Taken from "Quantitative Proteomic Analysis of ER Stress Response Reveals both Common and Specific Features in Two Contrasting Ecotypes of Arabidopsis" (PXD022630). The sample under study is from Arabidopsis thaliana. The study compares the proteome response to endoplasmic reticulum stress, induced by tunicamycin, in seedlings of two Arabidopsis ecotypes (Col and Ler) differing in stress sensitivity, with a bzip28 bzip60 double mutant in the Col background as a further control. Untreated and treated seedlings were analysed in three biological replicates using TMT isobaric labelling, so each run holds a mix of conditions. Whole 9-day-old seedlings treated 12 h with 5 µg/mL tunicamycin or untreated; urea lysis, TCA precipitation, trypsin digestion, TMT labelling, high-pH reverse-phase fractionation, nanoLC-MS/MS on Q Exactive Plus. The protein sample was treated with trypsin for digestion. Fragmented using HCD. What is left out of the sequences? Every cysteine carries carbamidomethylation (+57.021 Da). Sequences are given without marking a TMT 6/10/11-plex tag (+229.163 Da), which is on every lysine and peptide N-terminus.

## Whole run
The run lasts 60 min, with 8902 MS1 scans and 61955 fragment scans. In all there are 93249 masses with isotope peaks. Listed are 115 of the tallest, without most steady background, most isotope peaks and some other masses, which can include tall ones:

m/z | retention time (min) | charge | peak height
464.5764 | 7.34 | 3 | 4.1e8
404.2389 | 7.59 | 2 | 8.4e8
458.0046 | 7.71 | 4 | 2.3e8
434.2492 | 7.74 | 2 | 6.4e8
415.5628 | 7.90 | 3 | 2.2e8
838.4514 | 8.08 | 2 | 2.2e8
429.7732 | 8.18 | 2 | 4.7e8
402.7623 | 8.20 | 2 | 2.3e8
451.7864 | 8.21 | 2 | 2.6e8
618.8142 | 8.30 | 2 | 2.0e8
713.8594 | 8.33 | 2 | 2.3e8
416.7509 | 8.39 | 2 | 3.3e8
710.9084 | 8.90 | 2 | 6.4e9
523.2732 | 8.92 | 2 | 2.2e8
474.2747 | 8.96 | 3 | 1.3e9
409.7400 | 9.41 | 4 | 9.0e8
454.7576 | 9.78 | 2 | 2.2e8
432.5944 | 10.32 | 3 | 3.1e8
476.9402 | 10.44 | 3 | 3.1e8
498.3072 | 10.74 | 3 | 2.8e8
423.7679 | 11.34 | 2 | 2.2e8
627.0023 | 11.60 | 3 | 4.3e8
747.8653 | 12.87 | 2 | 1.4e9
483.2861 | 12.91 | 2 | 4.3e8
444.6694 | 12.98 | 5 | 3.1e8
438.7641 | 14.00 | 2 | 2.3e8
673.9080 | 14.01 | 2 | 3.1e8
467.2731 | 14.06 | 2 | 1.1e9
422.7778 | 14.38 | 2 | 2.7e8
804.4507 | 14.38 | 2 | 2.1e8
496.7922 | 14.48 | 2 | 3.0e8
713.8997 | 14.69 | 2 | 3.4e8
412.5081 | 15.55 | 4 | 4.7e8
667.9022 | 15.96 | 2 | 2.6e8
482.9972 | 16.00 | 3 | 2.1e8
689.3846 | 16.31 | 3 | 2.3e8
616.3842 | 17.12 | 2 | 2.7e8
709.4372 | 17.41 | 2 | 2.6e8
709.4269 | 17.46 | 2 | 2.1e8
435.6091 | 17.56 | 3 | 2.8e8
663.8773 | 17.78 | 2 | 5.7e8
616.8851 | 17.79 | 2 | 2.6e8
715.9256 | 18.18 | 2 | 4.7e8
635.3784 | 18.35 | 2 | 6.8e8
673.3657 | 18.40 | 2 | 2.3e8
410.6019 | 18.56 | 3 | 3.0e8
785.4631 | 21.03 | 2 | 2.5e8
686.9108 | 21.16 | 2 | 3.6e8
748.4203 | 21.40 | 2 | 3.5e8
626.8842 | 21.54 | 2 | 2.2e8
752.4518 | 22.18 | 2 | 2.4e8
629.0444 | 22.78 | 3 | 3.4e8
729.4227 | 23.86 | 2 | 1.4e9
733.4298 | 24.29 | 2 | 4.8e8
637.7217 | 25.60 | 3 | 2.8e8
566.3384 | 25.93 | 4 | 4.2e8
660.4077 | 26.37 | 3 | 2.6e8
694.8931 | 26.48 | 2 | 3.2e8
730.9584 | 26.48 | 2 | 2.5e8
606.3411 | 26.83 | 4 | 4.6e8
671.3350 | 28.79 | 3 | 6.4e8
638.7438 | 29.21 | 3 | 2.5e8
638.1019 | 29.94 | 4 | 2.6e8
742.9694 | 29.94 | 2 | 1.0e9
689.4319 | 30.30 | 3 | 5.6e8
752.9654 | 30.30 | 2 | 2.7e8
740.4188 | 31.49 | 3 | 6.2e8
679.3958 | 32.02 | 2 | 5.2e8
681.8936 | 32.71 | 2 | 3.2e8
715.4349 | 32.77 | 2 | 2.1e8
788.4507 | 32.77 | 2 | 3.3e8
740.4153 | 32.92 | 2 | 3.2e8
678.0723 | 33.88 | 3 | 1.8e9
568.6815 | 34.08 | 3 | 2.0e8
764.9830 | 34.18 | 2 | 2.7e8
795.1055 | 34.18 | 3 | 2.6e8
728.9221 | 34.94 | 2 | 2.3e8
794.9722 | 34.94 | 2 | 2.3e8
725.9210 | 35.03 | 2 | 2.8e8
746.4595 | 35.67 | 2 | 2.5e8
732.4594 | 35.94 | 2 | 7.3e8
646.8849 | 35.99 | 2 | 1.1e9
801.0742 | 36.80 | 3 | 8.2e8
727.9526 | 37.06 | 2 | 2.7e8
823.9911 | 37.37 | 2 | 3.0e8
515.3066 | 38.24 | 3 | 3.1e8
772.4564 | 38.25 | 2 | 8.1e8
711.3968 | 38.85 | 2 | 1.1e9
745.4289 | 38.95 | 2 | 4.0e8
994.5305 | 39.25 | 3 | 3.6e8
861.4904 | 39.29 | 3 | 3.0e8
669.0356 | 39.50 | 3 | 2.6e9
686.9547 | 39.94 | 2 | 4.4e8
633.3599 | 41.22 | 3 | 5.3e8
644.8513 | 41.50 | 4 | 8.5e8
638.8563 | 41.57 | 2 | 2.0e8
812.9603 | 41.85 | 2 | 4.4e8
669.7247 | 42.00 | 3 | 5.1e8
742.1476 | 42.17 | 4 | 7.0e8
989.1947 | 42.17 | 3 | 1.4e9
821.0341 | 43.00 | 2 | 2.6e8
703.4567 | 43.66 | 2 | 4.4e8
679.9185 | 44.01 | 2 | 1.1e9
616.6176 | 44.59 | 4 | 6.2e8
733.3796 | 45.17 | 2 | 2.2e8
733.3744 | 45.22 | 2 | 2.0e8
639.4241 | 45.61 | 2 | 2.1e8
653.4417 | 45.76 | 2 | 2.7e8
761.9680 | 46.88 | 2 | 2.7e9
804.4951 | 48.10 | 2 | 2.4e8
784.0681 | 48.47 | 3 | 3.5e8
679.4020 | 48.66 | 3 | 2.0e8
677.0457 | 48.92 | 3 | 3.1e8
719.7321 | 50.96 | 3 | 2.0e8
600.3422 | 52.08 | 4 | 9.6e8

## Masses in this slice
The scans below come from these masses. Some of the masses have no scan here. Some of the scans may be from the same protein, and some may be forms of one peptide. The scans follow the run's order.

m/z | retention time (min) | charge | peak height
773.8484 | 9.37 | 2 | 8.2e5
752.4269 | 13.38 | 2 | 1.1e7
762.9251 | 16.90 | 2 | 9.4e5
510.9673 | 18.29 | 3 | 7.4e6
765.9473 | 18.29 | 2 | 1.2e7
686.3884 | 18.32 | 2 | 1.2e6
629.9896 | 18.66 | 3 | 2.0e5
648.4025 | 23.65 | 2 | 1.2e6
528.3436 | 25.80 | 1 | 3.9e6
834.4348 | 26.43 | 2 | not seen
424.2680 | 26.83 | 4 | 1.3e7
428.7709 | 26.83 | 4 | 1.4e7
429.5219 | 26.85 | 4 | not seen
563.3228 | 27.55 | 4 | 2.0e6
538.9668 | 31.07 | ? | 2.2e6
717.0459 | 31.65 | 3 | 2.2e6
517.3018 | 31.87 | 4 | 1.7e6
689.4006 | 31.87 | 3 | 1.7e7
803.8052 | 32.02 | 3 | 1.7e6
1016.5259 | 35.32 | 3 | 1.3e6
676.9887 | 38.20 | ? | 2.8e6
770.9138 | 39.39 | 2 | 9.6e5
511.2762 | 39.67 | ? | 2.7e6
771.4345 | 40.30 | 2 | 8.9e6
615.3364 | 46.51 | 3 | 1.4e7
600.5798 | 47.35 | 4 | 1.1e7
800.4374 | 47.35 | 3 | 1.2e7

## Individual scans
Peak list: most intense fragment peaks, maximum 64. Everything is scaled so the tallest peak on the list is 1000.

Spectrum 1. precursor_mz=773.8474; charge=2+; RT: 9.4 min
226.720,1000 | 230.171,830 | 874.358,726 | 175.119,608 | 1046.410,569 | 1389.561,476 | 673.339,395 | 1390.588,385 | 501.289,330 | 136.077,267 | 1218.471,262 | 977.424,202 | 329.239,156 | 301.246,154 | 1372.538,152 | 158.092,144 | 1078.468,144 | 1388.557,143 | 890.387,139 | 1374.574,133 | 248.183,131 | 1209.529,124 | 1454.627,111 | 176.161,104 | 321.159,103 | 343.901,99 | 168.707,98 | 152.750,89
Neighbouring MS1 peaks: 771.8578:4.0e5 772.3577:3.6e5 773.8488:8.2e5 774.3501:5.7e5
Putative peptide: VGDGDCGSTMYR (90%)
Source protein: Glutamate decarboxylase (AT9943_LOCUS11328, A0A7G2ER20)
Ions assigned: 175.119 is y1 +R | 874.358 is y7 | 1046.410 is y9 +GD | 1218.471 is y11 +GD | 329.239 is b1 +V | 501.289 is b3 +GD | 673.339 is b5 +GD | 890.387 is b7 +CG | 977.424 is b8 +S | 1078.468 is b9 +T | 1209.529 is b10 +M | 158.092 is y1-NH3 | 321.159 is y2-NH3 | 301.246 is a1 | 136.077 is immonium Y | 230.171 is tag ion

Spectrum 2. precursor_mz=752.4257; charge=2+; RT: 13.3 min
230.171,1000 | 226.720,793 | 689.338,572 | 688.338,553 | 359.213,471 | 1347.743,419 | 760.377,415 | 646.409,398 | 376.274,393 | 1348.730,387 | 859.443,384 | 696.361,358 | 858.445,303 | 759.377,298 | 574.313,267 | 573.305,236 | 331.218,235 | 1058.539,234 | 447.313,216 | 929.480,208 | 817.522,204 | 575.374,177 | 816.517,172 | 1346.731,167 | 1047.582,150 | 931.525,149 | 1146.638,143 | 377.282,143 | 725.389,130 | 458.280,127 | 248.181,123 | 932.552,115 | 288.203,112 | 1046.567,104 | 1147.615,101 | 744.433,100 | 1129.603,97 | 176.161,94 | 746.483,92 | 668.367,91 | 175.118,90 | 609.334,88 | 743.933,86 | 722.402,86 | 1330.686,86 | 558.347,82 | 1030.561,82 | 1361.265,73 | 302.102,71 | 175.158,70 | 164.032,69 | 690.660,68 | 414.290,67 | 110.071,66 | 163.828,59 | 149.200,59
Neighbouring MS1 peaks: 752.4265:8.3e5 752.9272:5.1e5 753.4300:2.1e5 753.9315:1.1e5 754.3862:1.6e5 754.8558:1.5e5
Putative peptide: EVDDAVAQAK (90%)
Source protein: Pyruvate dehydrogenase E1 component subunit alpha-2, mitochondrial (IAR4, Q8H1Y0)
Ions assigned: 376.274 is y1 +K | 447.313 is y2 +A | 575.374 is y3 +Q | 646.409 is y4 +A | 816.517 is y6 +AV | 931.525 is y7 +D | 1046.567 is y8 +D | 359.213 is b1 +E | 458.280 is b2 +V | 573.305 is b3 +D | 688.338 is b4 +D | 759.377 is b5 +A | 858.445 is b6 +V | 929.480 is b7 +A | 558.347 is y3-NH3 | 331.218 is a1 | 302.102 is DDA internal | 230.171 is tag ion | 377.282 is y1 13C

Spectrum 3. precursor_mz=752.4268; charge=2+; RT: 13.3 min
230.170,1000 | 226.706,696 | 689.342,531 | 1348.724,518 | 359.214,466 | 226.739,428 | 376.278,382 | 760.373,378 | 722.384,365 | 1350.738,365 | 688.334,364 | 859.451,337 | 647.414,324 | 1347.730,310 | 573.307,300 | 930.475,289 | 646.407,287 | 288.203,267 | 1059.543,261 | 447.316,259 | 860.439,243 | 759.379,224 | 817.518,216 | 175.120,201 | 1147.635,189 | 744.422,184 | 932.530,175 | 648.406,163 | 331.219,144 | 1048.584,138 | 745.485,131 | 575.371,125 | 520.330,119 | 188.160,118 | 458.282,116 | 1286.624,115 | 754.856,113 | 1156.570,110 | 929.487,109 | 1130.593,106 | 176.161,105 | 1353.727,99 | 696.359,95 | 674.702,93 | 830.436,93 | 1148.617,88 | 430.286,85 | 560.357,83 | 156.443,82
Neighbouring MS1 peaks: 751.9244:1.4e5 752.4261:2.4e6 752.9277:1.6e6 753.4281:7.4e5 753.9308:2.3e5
The same precursor as scan 2 and at about the same time. Recurring here: scan 2's b3, b4, b5, b7, y1, y2, y3 and y4.
Putative peptide: EVDDAVAQAK (90%)
Source protein: Pyruvate dehydrogenase E1 component subunit alpha-2, mitochondrial (IAR4, Q8H1Y0)
Ions assigned: 376.278 is y1 +K | 447.316 is y2 +A | 575.371 is y3 +Q | 646.407 is y4 +A | 745.485 is y5 +V | 359.214 is b1 +E | 458.282 is b2 +V | 573.307 is b3 +D | 688.334 is b4 +D | 759.379 is b5 +A | 929.487 is b7 +VA | 331.219 is a1 | 430.286 is a2 | 230.170 is tag ion

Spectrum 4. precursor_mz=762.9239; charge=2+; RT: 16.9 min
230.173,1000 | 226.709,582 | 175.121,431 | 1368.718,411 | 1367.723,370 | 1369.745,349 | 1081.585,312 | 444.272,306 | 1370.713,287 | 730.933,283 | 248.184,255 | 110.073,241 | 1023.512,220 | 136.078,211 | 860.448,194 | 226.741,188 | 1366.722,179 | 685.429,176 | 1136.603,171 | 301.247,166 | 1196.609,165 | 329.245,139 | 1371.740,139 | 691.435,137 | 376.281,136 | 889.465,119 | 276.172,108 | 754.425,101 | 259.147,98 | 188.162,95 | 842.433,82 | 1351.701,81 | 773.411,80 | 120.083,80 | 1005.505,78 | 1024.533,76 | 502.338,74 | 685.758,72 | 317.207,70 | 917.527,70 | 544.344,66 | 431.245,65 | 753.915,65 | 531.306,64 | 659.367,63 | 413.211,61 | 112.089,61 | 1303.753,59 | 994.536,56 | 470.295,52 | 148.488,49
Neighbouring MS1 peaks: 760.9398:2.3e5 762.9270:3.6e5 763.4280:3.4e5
Putative peptide: VDSQNSYLITR (99%)
Source protein: Uncharacterized protein (Q9FMY0)
Ions assigned: 175.121 is y1 +R | 276.172 is y2 +T | 502.338 is y4 +LI | 994.536 is y8 | 1081.585 is y9 +S | 1196.609 is y10 +D | 329.245 is b1 +V | 444.272 is b2 +D | 531.306 is b3 +S | 659.367 is b4 +Q | 773.411 is b5 +N | 860.448 is b6 +S | 1023.512 is b7 +Y | 1136.603 is b8 +L | 259.147 is y2-NH3 | 842.433 is b6-H2O | 1005.505 is b7-H2O | 301.247 is a1 | 753.915 is precursor-H2O 2+ | 754.425 is precursor-NH3 2+ | 112.089 is immonium R-NH3 | 136.078 is immonium Y | 230.173 is tag ion

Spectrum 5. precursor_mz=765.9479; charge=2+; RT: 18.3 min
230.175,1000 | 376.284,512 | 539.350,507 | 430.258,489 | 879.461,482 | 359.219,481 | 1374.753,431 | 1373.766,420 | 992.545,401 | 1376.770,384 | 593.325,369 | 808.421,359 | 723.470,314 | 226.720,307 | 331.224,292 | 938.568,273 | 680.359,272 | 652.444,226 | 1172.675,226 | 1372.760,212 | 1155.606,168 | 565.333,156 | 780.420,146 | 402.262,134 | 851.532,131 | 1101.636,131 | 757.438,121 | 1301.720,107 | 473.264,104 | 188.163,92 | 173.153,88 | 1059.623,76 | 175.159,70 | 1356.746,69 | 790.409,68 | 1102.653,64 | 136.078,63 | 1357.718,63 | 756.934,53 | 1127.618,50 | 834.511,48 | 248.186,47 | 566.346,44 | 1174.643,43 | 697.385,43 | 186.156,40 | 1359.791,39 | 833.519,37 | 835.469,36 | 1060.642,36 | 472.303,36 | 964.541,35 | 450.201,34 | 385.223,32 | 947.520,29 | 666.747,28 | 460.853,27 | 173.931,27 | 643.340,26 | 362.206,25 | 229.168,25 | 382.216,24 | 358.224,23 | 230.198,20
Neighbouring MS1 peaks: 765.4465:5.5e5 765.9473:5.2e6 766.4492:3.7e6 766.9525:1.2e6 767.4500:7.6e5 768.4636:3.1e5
Putative peptide: EAYSQALYK (99%)
Source protein: Glycerol-3-phosphate acyltransferase, chloroplastic (ATS1, Q43307)
Ions assigned: 376.284 is y1 +K | 539.350 is y2 +Y | 723.470 is y4 +AL | 851.532 is y5 +Q | 938.568 is y6 +S | 1101.636 is y7 +Y | 1172.675 is y8 +A | 359.219 is b1 +E | 430.258 is b2 +A | 593.325 is b3 +Y | 680.359 is b4 +S | 808.421 is b5 +Q | 879.461 is b6 +A | 992.545 is b7 +L | 1155.606 is b8 +Y | 834.511 is y5-NH3 | 790.409 is b5-H2O | 331.224 is a1 | 402.262 is a2 | 565.333 is a3 | 780.420 is a5 | 964.541 is a7 | 1127.618 is a8 | 757.438 is precursor-NH3 2+ | 450.201 is AYSQ internal | 136.078 is immonium Y | 230.175 is tag ion | 566.346 is a3 13C | 1102.653 is y7 13C

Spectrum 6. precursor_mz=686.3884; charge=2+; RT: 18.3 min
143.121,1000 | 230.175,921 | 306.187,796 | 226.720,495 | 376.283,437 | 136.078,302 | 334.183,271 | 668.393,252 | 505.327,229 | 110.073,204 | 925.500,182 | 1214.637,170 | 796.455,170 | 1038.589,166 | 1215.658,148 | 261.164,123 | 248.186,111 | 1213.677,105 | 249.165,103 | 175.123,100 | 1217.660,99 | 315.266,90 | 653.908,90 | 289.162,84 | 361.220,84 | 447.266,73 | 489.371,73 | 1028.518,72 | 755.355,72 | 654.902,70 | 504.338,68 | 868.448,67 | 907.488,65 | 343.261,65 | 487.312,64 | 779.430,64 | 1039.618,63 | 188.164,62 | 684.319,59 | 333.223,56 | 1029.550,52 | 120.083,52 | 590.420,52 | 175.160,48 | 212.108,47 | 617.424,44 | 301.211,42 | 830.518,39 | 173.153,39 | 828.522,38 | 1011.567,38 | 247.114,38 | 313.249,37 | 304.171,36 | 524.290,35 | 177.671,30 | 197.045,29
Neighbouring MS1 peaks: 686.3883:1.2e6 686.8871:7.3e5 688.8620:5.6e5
Putative peptide: MYCAIQK (90%)
Source protein: At5g23680 (MQM1.5, Q9LSZ8)
Ions assigned: 376.283 is y1 +K | 504.338 is y2 +Q | 617.424 is y3 +I | 1011.567 is y6 +YCA | 361.220 is b1 +M | 524.290 is b2 +Y | 684.319 is b3 +C | 755.355 is b4 +A | 868.448 is b5 +I | 487.312 is y2-NH3 | 333.223 is a1 | 136.078 is immonium Y | 230.175 is tag ion

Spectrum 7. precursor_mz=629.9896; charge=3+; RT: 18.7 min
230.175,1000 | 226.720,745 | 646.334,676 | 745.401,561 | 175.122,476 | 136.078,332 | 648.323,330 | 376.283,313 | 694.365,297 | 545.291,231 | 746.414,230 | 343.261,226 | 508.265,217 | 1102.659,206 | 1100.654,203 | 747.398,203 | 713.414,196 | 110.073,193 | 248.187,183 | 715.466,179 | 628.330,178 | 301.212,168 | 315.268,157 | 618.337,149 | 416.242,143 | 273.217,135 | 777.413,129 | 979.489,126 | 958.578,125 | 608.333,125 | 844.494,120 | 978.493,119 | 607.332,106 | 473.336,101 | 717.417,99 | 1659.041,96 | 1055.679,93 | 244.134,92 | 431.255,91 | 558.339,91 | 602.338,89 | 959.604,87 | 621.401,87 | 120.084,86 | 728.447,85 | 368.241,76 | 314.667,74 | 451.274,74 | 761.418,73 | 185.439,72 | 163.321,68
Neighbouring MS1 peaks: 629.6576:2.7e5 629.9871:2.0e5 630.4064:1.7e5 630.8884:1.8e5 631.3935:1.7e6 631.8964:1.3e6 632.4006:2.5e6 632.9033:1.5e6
Putative peptide: ADETVVSNM[+15.9949]SVAFDR picked at isotope +2 (98%)
Source protein: Glycerol-3-phosphate acyltransferase, chloroplastic (ATS1, Q43307)
Ions assigned: 175.122 is y1 +R | 508.265 is y4 +AFD | 607.332 is y5 +V | 694.365 is y6 +S | 301.212 is b1 +A | 416.242 is b2 +D | 545.291 is b3 +E | 646.334 is b4 +T | 745.401 is b5 +V | 844.494 is b6 +V | 777.413 is y7-CH4SO | 978.493 is y9-CH4SO | 628.330 is b4-H2O | 273.217 is a1 | 618.337 is a4 | 717.417 is a5 | 120.084 is immonium F | 230.175 is tag ion | 608.333 is y5 13C | 746.414 is b5 13C | 979.489 is y9-CH4SO 13C

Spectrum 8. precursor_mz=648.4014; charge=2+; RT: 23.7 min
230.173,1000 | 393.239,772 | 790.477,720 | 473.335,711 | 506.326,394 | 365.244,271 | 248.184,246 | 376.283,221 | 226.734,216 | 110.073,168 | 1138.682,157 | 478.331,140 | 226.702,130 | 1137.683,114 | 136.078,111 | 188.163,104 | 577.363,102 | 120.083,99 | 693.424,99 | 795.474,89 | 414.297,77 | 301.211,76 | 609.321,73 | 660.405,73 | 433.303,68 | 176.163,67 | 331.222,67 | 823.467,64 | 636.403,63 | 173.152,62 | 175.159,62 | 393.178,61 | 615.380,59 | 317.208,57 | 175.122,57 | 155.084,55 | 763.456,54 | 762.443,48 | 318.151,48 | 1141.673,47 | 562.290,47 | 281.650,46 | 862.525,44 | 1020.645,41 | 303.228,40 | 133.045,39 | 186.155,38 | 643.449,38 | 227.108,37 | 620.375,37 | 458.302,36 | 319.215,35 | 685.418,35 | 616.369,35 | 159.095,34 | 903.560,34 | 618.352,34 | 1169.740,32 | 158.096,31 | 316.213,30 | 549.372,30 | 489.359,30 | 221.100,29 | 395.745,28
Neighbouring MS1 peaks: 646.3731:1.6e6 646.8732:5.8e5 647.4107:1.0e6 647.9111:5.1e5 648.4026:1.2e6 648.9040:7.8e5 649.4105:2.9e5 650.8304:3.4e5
Putative peptide: YIPGYPK (99%)
Source protein: Uncharacterized protein (Q9FMY0)
Ions assigned: 376.283 is y1 +K | 473.335 is y2 +P | 636.403 is y3 +Y | 693.424 is y4 +G | 790.477 is y5 +P | 395.745 is y5 2+ | 903.560 is y6 +I | 393.239 is b1 +Y | 506.326 is b2 +I | 660.405 is b4 +PG | 823.467 is b5 +Y | 365.244 is a1 | 478.331 is a2 | 795.474 is a5 | 155.084 is PG internal | 221.100 is GY internal | 318.151 is PGY internal | 136.078 is immonium Y | 230.173 is tag ion

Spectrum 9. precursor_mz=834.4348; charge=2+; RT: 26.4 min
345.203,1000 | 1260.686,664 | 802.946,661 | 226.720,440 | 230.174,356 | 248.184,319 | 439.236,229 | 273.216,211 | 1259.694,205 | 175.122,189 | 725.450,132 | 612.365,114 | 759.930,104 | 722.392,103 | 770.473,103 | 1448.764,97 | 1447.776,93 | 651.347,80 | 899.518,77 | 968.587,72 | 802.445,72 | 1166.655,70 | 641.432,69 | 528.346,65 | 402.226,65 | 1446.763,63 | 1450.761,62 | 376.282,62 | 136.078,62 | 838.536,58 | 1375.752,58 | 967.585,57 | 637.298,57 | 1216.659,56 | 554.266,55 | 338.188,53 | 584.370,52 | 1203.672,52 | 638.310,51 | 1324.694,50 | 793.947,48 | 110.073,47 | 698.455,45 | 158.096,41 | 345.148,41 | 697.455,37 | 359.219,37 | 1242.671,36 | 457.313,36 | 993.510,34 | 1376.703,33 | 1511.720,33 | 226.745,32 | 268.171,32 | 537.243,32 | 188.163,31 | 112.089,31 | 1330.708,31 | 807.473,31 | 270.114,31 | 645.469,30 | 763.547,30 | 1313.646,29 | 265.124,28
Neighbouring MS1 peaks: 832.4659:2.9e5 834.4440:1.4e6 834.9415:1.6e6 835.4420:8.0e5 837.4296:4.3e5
Putative peptide: N[+0.9840]GPIILEM[+15.9949]DTYR (99%)
Source protein: Pyruvate dehydrogenase E1 component subunit alpha-2, mitochondrial (IAR4, Q8H1Y0)
Ions assigned: 175.122 is y1 +R | 338.188 is y2 +Y | 439.236 is y3 +T | 554.266 is y4 +D | 345.203 is b1 +N[+0.9840] | 402.226 is b2 +G | 612.365 is b4 +PI | 725.450 is b5 +I | 838.536 is b6 +L | 967.585 is b7 +E | 1330.708 is b10 +M[+15.9949]DT | 158.096 is y1-NH3 | 537.243 is y4-NH3 | 637.298 is y5-CH4SO | 1259.694 is y11-CH4SO | 584.370 is a4 | 697.455 is a5 | 802.445 is precursor-CH4SO 2+ | 268.171 is GPI internal | 112.089 is immonium R-NH3 | 136.078 is immonium Y | 230.174 is tag ion

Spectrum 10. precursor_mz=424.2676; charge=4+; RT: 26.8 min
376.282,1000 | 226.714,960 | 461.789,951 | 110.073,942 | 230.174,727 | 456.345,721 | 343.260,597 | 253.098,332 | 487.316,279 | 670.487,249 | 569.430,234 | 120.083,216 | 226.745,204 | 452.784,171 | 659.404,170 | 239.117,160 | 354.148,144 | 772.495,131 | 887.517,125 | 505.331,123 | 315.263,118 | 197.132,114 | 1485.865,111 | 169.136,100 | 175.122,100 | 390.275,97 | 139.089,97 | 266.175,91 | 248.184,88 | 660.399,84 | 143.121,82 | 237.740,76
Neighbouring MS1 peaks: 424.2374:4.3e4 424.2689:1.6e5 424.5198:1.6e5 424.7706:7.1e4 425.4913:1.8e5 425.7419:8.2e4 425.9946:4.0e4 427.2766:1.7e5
Putative peptide: LLLTHDIAT[-18.0106]EK (80%)
Source protein: Pyruvate dehydrogenase E1 component subunit alpha-2, mitochondrial (IAR4, Q8H1Y0), if the peptide is right
Ions assigned: 376.282 is y1 +K | 505.331 is y2 +E | 659.404 is y4 +AT[-18.0106] | 772.495 is y5 +I | 887.517 is y6 +D | 343.260 is b1 +L | 456.345 is b2 +L | 569.430 is b3 +L | 670.487 is b4 +T | 461.789 is b6 2+ +HD | 487.316 is y2-H2O | 452.784 is b6-H2O 2+ | 315.263 is a1 | 239.117 is TH internal | 253.098 is HD internal | 354.148 is THD internal | 110.073 is immonium H | 230.174 is tag ion | 660.399 is y4 13C

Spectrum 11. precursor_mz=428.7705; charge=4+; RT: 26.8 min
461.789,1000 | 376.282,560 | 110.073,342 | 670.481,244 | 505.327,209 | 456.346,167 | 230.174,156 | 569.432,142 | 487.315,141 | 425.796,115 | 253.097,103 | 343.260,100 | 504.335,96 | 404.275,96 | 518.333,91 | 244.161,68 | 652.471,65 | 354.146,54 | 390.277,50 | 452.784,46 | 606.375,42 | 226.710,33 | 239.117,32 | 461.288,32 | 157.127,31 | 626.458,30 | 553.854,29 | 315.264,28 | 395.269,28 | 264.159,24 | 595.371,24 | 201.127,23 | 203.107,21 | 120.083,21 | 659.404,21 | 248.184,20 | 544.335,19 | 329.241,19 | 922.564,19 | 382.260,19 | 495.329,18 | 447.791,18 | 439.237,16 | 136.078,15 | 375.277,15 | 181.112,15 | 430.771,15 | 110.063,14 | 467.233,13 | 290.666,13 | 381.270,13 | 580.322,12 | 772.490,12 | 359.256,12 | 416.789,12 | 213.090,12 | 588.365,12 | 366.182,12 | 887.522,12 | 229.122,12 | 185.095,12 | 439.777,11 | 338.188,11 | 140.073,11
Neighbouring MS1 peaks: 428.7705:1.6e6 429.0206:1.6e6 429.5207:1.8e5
Putative peptide: LLLTHDIATEK (99%)
Source protein: Pyruvate dehydrogenase E1 component subunit alpha-2, mitochondrial (IAR4, Q8H1Y0)
Ions assigned: 376.282 is y1 +K | 505.327 is y2 +E | 606.375 is y3 +T | 343.260 is b1 +L | 456.346 is b2 +L | 569.432 is b3 +L | 670.481 is b4 +T | 404.275 is b5 2+ +H | 922.564 is b6 +D | 461.789 is b6 2+ | 518.333 is b7 2+ +I | 553.854 is b8 2+ +A | 359.256 is y1-NH3 | 487.315 is y2-H2O | 244.161 is y2-H2O 2+ | 588.365 is y3-H2O | 659.404 is y4-H2O | 772.490 is y5-H2O | 887.522 is y6-H2O | 652.471 is b4-H2O | 395.269 is b5-H2O 2+ | 452.784 is b6-H2O 2+ | 595.371 is b9-H2O 2+ | 315.264 is a1 | 201.127 is DI-CO internal | 229.122 is DI internal | 239.117 is TH internal | 253.097 is HD internal | 354.146 is THD internal | 366.182 is HDI internal | 467.233 is LTHD internal | 110.073 is immonium H | 230.174 is tag ion

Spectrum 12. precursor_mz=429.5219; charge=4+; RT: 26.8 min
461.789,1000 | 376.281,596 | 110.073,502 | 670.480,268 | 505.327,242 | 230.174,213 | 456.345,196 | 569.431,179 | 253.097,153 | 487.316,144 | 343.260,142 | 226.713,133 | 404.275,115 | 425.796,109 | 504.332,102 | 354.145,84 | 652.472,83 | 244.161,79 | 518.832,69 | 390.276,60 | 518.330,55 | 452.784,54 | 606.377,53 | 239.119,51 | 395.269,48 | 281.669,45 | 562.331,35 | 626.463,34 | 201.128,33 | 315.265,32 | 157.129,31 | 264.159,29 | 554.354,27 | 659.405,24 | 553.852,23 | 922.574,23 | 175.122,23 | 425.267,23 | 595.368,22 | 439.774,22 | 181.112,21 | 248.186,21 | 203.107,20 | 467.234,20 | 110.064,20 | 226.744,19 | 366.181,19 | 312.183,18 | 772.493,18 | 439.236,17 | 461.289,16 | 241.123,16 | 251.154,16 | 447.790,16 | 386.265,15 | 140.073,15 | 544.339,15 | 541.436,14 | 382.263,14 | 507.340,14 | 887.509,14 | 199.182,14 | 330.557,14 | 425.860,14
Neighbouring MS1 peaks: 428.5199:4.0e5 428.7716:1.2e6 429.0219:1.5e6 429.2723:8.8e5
Putative peptide: LLLTHDIATEK picked at isotope +3 (99%)
Source protein: Pyruvate dehydrogenase E1 component subunit alpha-2, mitochondrial (IAR4, Q8H1Y0)
Ions assigned: 376.281 is y1 +K | 505.327 is y2 +E | 606.377 is y3 +T | 343.260 is b1 +L | 456.345 is b2 +L | 569.431 is b3 +L | 670.480 is b4 +T | 404.275 is b5 2+ +H | 922.574 is b6 +D | 461.789 is b6 2+ | 518.330 is b7 2+ +I | 553.852 is b8 2+ +A | 487.316 is y2-H2O | 244.161 is y2-H2O 2+ | 659.405 is y4-H2O | 772.493 is y5-H2O | 652.472 is b4-H2O | 395.269 is b5-H2O 2+ | 452.784 is b6-H2O 2+ | 595.368 is b9-H2O 2+ | 315.265 is a1 | 541.436 is a3 | 239.119 is TH internal | 253.097 is HD internal | 354.145 is THD internal | 366.181 is HDI internal | 467.234 is LTHD internal | 110.073 is immonium H | 230.174 is tag ion | 518.832 is b7 2+ 13C | 554.354 is b8 2+ 13C

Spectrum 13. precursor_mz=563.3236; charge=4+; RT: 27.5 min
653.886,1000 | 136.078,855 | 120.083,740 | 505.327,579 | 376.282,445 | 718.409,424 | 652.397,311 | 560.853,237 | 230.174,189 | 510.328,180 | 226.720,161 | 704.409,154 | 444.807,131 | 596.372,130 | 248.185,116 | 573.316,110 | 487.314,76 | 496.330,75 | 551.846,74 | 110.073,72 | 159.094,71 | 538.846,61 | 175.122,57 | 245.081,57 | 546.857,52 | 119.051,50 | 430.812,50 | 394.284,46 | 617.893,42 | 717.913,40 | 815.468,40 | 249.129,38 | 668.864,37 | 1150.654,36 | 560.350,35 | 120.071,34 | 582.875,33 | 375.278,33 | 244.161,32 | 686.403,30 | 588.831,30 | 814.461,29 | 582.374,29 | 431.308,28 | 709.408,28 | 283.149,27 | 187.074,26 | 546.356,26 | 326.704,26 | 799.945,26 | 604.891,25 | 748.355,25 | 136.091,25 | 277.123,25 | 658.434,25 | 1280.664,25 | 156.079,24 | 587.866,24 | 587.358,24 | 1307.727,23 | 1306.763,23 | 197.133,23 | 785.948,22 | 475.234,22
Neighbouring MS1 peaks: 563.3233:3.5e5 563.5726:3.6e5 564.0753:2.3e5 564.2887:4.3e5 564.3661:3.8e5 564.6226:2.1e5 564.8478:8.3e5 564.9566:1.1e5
Putative peptide: KLSTMTADEYFEK (99%)
Source protein: ATP synthase subunit d, mitochondrial (At3g52300, Q9FT52)
Ions assigned: 376.282 is y1 +K | 505.327 is y2 +E | 652.397 is y3 +F | 326.704 is y3 2+ | 815.468 is y4 +Y | 394.284 is b3 2+ +KLS | 444.807 is b4 2+ +T | 510.328 is b5 2+ +M | 560.853 is b6 2+ +T | 596.372 is b7 2+ +A | 1306.763 is b8 +D | 653.886 is b8 2+ | 718.409 is b9 2+ +E | 799.945 is b10 2+ +Y | 487.314 is y2-H2O | 244.161 is y2-H2O 2+ | 551.846 is b6-H2O 2+ | 709.408 is b9-H2O 2+ | 187.074 is AD internal | 245.081 is DE internal | 249.129 is FE-CO internal | 277.123 is FE internal | 120.083 is immonium F | 136.078 is immonium Y | 230.174 is tag ion

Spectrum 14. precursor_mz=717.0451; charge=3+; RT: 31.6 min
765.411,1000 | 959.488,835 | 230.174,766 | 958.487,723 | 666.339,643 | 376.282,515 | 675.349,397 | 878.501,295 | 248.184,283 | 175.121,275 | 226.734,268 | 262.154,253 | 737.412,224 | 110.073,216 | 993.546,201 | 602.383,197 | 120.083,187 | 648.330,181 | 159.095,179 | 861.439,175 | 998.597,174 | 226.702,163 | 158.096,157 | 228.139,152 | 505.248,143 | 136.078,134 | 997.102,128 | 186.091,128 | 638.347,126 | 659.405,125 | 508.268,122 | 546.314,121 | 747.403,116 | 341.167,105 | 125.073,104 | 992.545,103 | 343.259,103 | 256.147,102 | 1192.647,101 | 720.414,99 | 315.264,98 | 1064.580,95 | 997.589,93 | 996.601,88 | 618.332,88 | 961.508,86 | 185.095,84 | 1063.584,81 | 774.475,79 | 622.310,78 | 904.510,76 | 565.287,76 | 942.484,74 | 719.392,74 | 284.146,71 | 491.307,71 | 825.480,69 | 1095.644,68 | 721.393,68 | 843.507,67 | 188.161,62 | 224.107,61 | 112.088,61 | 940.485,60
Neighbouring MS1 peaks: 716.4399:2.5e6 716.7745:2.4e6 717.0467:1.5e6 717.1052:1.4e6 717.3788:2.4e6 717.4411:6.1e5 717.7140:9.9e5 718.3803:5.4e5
Putative peptide: YDGTVINAQPWGLGGESR (99%)
Source protein: Uncharacterized protein (Q9FMY0)
Ions assigned: 175.121 is y1 +R | 262.154 is y2 +S | 505.248 is y5 +GGE | 618.332 is y6 +L | 675.349 is y7 +G | 861.439 is y8 +W | 958.487 is y9 +P | 508.268 is b2 +YD | 565.287 is b3 +G | 666.339 is b4 +T | 765.411 is b5 +V | 878.501 is b6 +I | 992.545 is b7 +N | 1063.584 is b8 +A | 158.096 is y1-NH3 | 940.485 is y9-H2O | 648.330 is b4-H2O | 747.403 is b5-H2O | 638.347 is a4 | 737.412 is a5 | 186.091 is NA internal | 228.139 is IN internal | 256.147 is PW-CO internal | 284.146 is PW internal | 341.167 is PWG internal | 112.088 is immonium R-NH3 | 136.078 is immonium Y | 159.095 is immonium W | 230.174 is tag ion | 959.488 is y9 13C | 1064.580 is b8 13C

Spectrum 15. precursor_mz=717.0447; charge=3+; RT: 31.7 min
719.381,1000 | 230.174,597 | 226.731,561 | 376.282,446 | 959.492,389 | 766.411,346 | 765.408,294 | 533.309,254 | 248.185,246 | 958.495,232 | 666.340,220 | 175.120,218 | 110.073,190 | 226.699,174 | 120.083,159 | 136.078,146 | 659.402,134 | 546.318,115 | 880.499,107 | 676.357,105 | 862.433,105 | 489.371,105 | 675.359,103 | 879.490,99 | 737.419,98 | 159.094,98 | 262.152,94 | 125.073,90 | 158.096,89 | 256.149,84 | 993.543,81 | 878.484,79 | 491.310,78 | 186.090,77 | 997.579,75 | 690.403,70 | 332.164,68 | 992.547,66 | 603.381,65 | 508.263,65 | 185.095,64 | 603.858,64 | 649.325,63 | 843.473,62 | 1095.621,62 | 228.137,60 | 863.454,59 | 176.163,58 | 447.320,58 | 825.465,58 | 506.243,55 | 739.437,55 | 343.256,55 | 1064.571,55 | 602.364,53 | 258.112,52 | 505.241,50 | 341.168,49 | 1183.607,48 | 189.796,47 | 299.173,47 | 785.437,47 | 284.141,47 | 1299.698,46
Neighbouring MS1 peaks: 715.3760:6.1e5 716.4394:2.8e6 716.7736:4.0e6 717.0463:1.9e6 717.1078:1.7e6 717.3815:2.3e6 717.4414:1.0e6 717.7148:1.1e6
Same precursor as scan 14 and at about the same time. The peaks in common include scan 14's b5, b6, b7, y1, y2, y5, y7 and y9.
Putative peptide: YDGTVINAQPWGLGGESR (99%)
Source protein: Uncharacterized protein (Q9FMY0)
Ions assigned: 175.120 is y1 +R | 262.152 is y2 +S | 505.241 is y5 +GGE | 675.359 is y7 +GL | 958.495 is y9 +PW | 508.263 is b2 +YD | 666.340 is b4 +GT | 765.408 is b5 +V | 878.484 is b6 +I | 992.547 is b7 +N | 158.096 is y1-NH3 | 737.419 is a5 | 136.078 is immonium Y | 159.094 is immonium W | 230.174 is tag ion | 993.543 is b7 13C

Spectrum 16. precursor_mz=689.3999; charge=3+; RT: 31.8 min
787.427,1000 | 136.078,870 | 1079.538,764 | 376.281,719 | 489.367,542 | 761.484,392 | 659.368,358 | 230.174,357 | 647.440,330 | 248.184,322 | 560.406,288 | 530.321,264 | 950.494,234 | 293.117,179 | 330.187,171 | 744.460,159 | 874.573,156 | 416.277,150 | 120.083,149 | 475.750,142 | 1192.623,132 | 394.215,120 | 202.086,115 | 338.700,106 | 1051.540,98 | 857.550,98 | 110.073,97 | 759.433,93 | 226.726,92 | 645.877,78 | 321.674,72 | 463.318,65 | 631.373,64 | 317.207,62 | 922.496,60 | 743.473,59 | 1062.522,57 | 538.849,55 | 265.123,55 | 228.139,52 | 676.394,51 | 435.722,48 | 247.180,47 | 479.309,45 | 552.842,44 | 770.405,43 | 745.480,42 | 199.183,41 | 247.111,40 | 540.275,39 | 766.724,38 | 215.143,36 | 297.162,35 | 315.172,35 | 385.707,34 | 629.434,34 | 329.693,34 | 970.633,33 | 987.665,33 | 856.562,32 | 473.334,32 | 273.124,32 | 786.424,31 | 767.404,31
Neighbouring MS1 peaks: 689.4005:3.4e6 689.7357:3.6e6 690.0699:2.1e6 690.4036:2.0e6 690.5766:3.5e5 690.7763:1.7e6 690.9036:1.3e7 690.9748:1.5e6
Putative peptide: SVNEQYEILNSAIK (99%)
Source protein: Glycerol-3-phosphate acyltransferase, chloroplastic (ATS1, Q43307)
Ions assigned: 376.281 is y1 +K | 489.367 is y2 +I | 560.406 is y3 +A | 647.440 is y4 +S | 761.484 is y5 +N | 874.573 is y6 +L | 317.207 is b1 +S | 416.277 is b2 +V | 530.321 is b3 +N | 659.368 is b4 +E | 787.427 is b5 +Q | 950.494 is b6 +Y | 1079.538 is b7 +E | 1192.623 is b8 +I | 629.434 is y4-H2O | 743.473 is y5-H2O | 744.460 is y5-NH3 | 856.562 is y6-H2O | 857.550 is y6-NH3 | 970.633 is y7-NH3 | 770.405 is b5-NH3 | 631.373 is a4 | 759.433 is a5 | 922.496 is a6 | 1051.540 is a7 | 202.086 is NS internal | 228.139 is LN internal | 265.123 is YE-CO internal | 273.124 is NSA internal | 293.117 is YE internal | 297.162 is LNS-H2O internal | 315.172 is LNS internal | 136.078 is immonium Y | 230.174 is tag ion

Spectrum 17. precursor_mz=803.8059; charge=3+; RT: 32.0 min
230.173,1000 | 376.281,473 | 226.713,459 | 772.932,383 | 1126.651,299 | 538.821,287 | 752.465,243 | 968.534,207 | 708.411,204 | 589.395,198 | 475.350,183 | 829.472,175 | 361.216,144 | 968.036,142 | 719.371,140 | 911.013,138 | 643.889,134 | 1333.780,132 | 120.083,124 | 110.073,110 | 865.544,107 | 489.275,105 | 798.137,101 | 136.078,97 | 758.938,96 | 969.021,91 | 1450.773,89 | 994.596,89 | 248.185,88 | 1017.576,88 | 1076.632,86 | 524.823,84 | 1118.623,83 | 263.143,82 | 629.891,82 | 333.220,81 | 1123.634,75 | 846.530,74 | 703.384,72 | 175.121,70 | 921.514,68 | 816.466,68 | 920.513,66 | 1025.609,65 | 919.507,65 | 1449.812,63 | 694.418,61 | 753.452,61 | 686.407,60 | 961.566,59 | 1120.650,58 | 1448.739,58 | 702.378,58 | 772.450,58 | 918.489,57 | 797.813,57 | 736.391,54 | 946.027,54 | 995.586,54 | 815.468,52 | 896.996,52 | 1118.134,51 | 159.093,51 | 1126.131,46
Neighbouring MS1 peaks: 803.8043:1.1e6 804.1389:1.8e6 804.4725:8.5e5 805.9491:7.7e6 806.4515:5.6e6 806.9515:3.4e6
Putative peptide: MQTEKPLEELYNVK (99%)
Source protein: (S)-ureidoglycine aminohydrolase cupin domain-containing protein (Q8LCZ1)
Ions assigned: 376.281 is y1 +K | 475.350 is y2 +V | 589.395 is y3 +N | 752.465 is y4 +Y | 865.544 is y5 +L | 994.596 is y6 +E | 1123.634 is y7 +E | 1333.780 is y9 +PL | 361.216 is b1 +M | 489.275 is b2 +Q | 719.371 is b4 +TE | 1076.632 is b5 +K | 538.821 is b5 2+ | 643.889 is b7 2+ +PL | 708.411 is b8 2+ +E | 772.932 is b9 2+ +E | 829.472 is b10 2+ +L | 911.013 is b11 2+ +Y | 968.036 is b12 2+ +N | 1017.576 is b13 2+ +V | 333.220 is a1 | 797.813 is precursor-H2O 3+ | 798.137 is precursor-NH3 3+ | 136.078 is immonium Y | 230.173 is tag ion | 968.534 is b12 2+ 13C | 969.021 is b12 2+ 13C2 | 995.586 is y6 13C

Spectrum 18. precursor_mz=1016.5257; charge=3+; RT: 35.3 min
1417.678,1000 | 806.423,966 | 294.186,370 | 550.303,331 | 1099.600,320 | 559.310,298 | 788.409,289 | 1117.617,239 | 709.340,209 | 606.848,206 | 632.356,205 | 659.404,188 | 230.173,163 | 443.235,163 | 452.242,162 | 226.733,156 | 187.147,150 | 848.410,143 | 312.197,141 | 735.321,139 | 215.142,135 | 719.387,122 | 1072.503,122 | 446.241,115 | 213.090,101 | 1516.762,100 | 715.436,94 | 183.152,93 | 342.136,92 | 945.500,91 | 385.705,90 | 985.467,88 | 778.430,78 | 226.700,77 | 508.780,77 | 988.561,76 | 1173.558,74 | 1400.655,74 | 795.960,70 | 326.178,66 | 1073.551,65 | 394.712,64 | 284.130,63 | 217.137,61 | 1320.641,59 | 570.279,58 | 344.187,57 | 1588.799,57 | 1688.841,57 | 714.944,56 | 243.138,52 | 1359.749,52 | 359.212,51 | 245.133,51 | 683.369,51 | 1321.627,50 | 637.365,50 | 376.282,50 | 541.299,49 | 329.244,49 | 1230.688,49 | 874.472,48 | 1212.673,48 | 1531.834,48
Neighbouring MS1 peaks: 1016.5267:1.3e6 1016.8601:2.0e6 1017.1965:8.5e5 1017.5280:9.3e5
Putative peptide: VSTDSSPITIETAVPFTSHLCESPSR (99%)
Source protein: Pyruvate dehydrogenase E1 component subunit alpha-2, mitochondrial (IAR4, Q8H1Y0)
Ions assigned: 359.212 is y3 +PSR | 446.241 is y4 +S | 735.321 is y6 +CE | 848.410 is y7 +L | 985.467 is y8 +H | 1072.503 is y9 +S | 1173.558 is y10 +T | 1320.641 is y11 +F | 1417.678 is y12 +P | 709.340 is y12 2+ | 1516.762 is y13 +V | 1688.841 is y15 +TA | 329.244 is b1 +V | 632.356 is b4 +STD | 719.387 is b5 +S | 806.423 is b6 +S | 1117.617 is b9 +PIT | 1230.688 is b10 +I | 1359.749 is b11 +E | 1531.834 is b13 +TA | 245.133 is y2-NH3 | 1400.655 is y12-NH3 | 788.409 is b6-H2O | 1099.600 is b9-H2O | 1212.673 is b10-H2O | 778.430 is a6 | 187.147 is IT-CO internal | 215.142 is IT internal | 243.138 is IE internal | 294.186 is PIT-H2O internal | 312.197 is PIT internal | 326.178 is TIE-H2O internal | 344.187 is TIE internal | 570.279 is PFTSH internal | 683.369 is PFTSHL internal | 230.173 is tag ion | 1321.627 is y11 13C

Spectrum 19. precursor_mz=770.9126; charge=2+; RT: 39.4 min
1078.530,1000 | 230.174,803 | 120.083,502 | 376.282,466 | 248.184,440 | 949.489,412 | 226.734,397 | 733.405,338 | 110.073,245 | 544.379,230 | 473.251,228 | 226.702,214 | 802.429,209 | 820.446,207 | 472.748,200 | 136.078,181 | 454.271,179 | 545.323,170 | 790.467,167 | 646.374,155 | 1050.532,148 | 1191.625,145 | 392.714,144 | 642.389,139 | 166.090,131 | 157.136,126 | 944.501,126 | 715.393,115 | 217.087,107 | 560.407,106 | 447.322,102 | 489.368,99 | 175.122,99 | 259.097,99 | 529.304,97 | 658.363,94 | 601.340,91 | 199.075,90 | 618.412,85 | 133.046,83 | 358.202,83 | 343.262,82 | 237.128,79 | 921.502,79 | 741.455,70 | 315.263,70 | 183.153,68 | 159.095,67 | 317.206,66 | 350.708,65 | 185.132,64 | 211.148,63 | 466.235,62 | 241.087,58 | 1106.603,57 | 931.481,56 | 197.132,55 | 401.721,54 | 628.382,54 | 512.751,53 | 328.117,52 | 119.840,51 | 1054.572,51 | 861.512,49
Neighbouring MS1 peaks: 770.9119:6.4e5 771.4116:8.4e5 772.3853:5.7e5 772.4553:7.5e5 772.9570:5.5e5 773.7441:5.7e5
Putative peptide: SVETSSEEILAF (99%)
Source protein: Pyruvate dehydrogenase E1 component subunit alpha-2, mitochondrial (IAR4, Q8H1Y0)
Ions assigned: 166.090 is y1 +F | 237.128 is y2 +A | 317.206 is b1 +S | 545.323 is b3 +VE | 646.374 is b4 +T | 733.405 is b5 +S | 820.446 is b6 +S | 949.489 is b7 +E | 1078.530 is b8 +E | 1191.625 is b9 +I | 715.393 is b5-H2O | 802.429 is b6-H2O | 931.481 is b7-H2O | 921.502 is a7 | 1050.532 is a8 | 120.083 is immonium F | 230.174 is tag ion

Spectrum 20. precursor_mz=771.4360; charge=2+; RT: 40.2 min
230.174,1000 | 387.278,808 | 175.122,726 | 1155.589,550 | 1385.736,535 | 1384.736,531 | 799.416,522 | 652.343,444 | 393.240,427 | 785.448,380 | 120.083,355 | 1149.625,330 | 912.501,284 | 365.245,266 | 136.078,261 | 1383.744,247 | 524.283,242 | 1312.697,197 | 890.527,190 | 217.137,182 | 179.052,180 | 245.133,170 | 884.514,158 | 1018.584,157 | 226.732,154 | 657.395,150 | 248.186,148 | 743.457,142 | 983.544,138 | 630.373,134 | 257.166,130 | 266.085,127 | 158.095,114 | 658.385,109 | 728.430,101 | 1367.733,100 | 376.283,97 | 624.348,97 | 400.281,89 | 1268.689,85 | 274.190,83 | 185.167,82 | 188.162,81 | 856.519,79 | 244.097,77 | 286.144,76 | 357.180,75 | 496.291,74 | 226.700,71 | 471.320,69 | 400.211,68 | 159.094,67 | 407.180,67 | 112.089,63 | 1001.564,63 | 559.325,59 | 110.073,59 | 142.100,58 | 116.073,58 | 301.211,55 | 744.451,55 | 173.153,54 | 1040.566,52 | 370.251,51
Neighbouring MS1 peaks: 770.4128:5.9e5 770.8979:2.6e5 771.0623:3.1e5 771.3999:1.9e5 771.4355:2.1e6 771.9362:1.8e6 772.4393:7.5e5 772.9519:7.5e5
Putative peptide: YMQFLAGDLVR (99%)
Source protein: (S)-ureidoglycine aminohydrolase cupin domain-containing protein (Q8LCZ1)
Ions assigned: 175.122 is y1 +R | 274.190 is y2 +V | 387.278 is y3 +L | 559.325 is y5 +GD | 630.373 is y6 +A | 743.457 is y7 +L | 890.527 is y8 +F | 1018.584 is y9 +Q | 1149.625 is y10 +M | 393.240 is b1 +Y | 524.283 is b2 +M | 652.343 is b3 +Q | 799.416 is b4 +F | 912.501 is b5 +L | 983.544 is b6 +A | 1040.566 is b7 +G | 1155.589 is b8 +D | 1268.689 is b9 +L | 1367.733 is b10 +V | 158.095 is y1-NH3 | 257.166 is y2-NH3 | 370.251 is y3-NH3 | 1001.564 is y9-NH3 | 365.245 is a1 | 496.291 is a2 | 624.348 is a3 | 884.514 is a5 | 244.097 is AGD internal | 286.144 is GDL internal | 357.180 is LAGD internal | 407.180 is MQF internal | 112.089 is immonium R-NH3 | 120.083 is immonium F | 136.078 is immonium Y | 230.174 is tag ion | 744.451 is y7 13C

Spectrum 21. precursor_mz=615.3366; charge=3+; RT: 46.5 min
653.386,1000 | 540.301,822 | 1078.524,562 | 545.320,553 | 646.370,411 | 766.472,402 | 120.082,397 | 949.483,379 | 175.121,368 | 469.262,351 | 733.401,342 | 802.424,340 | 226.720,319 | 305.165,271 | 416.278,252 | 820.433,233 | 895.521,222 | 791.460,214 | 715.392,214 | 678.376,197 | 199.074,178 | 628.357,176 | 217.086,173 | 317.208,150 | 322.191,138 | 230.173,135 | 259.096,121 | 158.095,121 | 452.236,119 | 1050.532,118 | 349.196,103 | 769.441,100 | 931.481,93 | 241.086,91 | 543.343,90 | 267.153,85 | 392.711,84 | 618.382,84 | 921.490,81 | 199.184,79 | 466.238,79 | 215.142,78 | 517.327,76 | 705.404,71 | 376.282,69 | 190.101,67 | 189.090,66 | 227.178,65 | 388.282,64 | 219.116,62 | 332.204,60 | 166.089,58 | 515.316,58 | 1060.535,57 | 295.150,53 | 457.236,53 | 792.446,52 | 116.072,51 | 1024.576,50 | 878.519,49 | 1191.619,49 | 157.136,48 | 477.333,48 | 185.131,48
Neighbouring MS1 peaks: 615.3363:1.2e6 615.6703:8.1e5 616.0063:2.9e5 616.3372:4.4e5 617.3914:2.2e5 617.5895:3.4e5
Against scan 19, this peptide measures about 303.18 Da heavier. The peaks in common include scan 19's b1, b3, b4, b5, b6, b7, b8 and b9. Moved by the same mass: scan 19's y1 to 469.262 (y3 here), y2 to 540.301 (y4 here).
Putative peptide: SVETSSEEILAFFR (99%)
Source protein: Pyruvate dehydrogenase E1 component subunit alpha-2, mitochondrial (IAR4, Q8H1Y0)
Ions assigned: 175.121 is y1 +R | 322.191 is y2 +F | 469.262 is y3 +F | 540.301 is y4 +A | 653.386 is y5 +L | 766.472 is y6 +I | 895.521 is y7 +E | 1024.576 is y8 +E | 317.208 is b1 +S | 416.278 is b2 +V | 545.320 is b3 +E | 646.370 is b4 +T | 733.401 is b5 +S | 820.433 is b6 +S | 949.483 is b7 +E | 1078.524 is b8 +E | 1191.619 is b9 +I | 158.095 is y1-NH3 | 305.165 is y2-NH3 | 452.236 is y3-NH3 | 628.357 is b4-H2O | 715.392 is b5-H2O | 802.424 is b6-H2O | 931.481 is b7-H2O | 388.282 is a2 | 517.327 is a3 | 618.382 is a4 | 705.404 is a5 | 792.446 is a6 | 921.490 is a7 | 1050.532 is a8 | 157.136 is LA-CO internal | 185.131 is LA internal | 189.090 is TS internal | 199.074 is SE-H2O internal | 199.184 is IL-CO internal | 217.086 is SE internal | 219.116 is AF internal | 227.178 is IL internal | 241.086 is EE-H2O internal | 259.096 is EE internal | 267.153 is FF-CO internal | 295.150 is FF internal | 332.204 is LAF internal | 120.082 is immonium F | 230.173 is tag ion

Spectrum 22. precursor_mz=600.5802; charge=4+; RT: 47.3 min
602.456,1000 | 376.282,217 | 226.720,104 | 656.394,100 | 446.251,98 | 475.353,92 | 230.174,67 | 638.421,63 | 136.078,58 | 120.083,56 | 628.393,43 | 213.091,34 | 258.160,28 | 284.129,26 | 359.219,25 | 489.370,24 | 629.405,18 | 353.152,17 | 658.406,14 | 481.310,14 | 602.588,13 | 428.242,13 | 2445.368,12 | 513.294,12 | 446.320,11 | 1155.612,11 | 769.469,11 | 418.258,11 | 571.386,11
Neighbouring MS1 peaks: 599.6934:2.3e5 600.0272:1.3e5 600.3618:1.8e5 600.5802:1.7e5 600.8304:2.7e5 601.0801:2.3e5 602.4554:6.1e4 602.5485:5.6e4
Putative peptide: ESPIPDASELFTNMYVK (99%)
Source protein: Pyruvate dehydrogenase E1 component subunit alpha-2, mitochondrial (IAR4, Q8H1Y0)
Ions assigned: 376.282 is y1 +K | 475.353 is y2 +V | 638.421 is y3 +Y | 769.469 is y4 +M | 359.219 is b1 +E | 446.251 is b2 +S | 656.394 is b4 +PI | 1155.612 is b9 | 428.242 is b2-H2O | 418.258 is a2 | 628.393 is a4 | 284.129 is PDA internal | 120.083 is immonium F | 136.078 is immonium Y | 230.174 is tag ion | 629.405 is a4 13C

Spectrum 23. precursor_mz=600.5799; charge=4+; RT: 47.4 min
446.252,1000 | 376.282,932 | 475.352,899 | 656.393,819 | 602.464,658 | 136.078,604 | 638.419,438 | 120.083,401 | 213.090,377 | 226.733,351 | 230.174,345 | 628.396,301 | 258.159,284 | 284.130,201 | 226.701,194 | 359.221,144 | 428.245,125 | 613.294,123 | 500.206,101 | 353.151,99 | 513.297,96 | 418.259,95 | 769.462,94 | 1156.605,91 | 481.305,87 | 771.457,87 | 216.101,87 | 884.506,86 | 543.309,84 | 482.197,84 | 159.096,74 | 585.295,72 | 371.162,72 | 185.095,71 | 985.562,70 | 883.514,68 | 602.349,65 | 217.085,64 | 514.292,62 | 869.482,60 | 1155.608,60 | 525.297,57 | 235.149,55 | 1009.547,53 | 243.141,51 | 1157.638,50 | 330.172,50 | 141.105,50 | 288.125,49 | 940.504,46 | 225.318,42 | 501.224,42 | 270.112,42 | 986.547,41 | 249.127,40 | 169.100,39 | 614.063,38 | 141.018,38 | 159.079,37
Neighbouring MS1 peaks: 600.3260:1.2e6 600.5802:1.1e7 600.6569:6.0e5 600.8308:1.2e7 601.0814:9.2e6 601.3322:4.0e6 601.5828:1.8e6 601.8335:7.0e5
Same precursor as scan 22 and at about the same time. Recurring here: that scan's b1, b2, b4, y1, y2, y3 and y4.
Putative peptide: ESPIPDASELFTNMYVK (99%)
Source protein: Pyruvate dehydrogenase E1 component subunit alpha-2, mitochondrial (IAR4, Q8H1Y0)
Ions assigned: 376.282 is y1 +K | 475.352 is y2 +V | 638.419 is y3 +Y | 769.462 is y4 +M | 883.514 is y5 +N | 359.221 is b1 +E | 446.252 is b2 +S | 543.309 is b3 +P | 656.393 is b4 +I | 428.245 is b2-H2O | 525.297 is b3-H2O | 418.259 is a2 | 628.396 is a4 | 159.079 is AS internal | 185.095 is SP internal | 213.090 is PD internal | 216.101 is TN internal | 217.085 is SE internal | 243.141 is EL internal | 249.127 is FT internal | 270.112 is ASE-H2O internal | 284.130 is PDA internal | 288.125 is ASE internal | 330.172 is SEL internal | 371.162 is PDAS internal | 500.206 is PDASE internal | 613.294 is PDASEL internal | 120.083 is immonium F | 136.078 is immonium Y | 230.174 is tag ion

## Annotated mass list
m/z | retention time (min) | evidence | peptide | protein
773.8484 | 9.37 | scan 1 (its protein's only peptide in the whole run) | VGDGDCGSTMYR | Glutamate decarboxylase (A0A7G2ER20) (rests on one peptide)
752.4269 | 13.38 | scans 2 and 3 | EVDDAVAQAK | IAR4
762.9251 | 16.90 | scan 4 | VDSQNSYLITR | Uncharacterized protein (Q9FMY0)
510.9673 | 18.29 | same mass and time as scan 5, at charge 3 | EAYSQALYK | ATS1
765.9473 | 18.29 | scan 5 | EAYSQALYK | ATS1
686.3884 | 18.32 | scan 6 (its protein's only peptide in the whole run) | MYCAIQK | MQM1.5 (rests on one peptide)
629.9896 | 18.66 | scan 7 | ADETVVSNM[+15.9949]SVAFDR picked at isotope +2 | ATS1
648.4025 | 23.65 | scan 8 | YIPGYPK | Uncharacterized protein (Q9FMY0)
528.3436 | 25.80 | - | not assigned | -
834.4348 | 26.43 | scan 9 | N[+0.9840]GPIILEM[+15.9949]DTYR | IAR4
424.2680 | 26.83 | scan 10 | LLLTHDIAT[-18.0106]EK (uncertain) | IAR4, if the peptide is right
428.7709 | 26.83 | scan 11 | LLLTHDIATEK | IAR4
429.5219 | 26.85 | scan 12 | LLLTHDIATEK picked at isotope +3 | IAR4
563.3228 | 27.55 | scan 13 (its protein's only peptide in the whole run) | KLSTMTADEYFEK | At3g52300 (rests on one peptide)
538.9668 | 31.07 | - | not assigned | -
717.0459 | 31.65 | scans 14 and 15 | YDGTVINAQPWGLGGESR | Uncharacterized protein (Q9FMY0)
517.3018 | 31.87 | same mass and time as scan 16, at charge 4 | SVNEQYEILNSAIK | ATS1
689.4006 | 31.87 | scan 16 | SVNEQYEILNSAIK | ATS1
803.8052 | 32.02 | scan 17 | MQTEKPLEELYNVK | (S)-ureidoglycine aminohydrolase cupin domain-containing protein (Q8LCZ1)
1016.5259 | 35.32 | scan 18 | VSTDSSPITIETAVPFTSHLCESPSR | IAR4
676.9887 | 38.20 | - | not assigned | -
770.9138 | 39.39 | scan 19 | SVETSSEEILAF | IAR4
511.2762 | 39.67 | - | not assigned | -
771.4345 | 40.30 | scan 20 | YMQFLAGDLVR | (S)-ureidoglycine aminohydrolase cupin domain-containing protein (Q8LCZ1)
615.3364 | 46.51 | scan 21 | SVETSSEEILAFFR | IAR4
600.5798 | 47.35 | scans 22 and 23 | ESPIPDASELFTNMYVK | IAR4
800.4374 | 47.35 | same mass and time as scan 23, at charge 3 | ESPIPDASELFTNMYVK | IAR4

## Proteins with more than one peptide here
- Scans 2, 3, 9, 11, 12, 18, 19, 21, 22 and 23: 7 peptides of Pyruvate dehydrogenase E1 component subunit alpha-2, mitochondrial (IAR4, Q8H1Y0). These scans cover residues 29-68, 280-291, 326-336 and 348-374 of its 393 residues. Scan 10 may belong here too.
- Scans 4, 8, 14 and 15: 3 peptides of Uncharacterized protein (Q9FMY0). These scans cover residues 239-274 of its 437 residues.
- Scans 5, 7 and 16: 3 peptides of Glycerol-3-phosphate acyltransferase, chloroplastic (ATS1, Q43307). These scans cover residues 147-161 and 418-440 of its 459 residues.
- Scans 17 and 20: 2 peptides of (S)-ureidoglycine aminohydrolase cupin domain-containing protein (Q8LCZ1). These scans cover residues 34-47 and 102-112 of its 139 residues.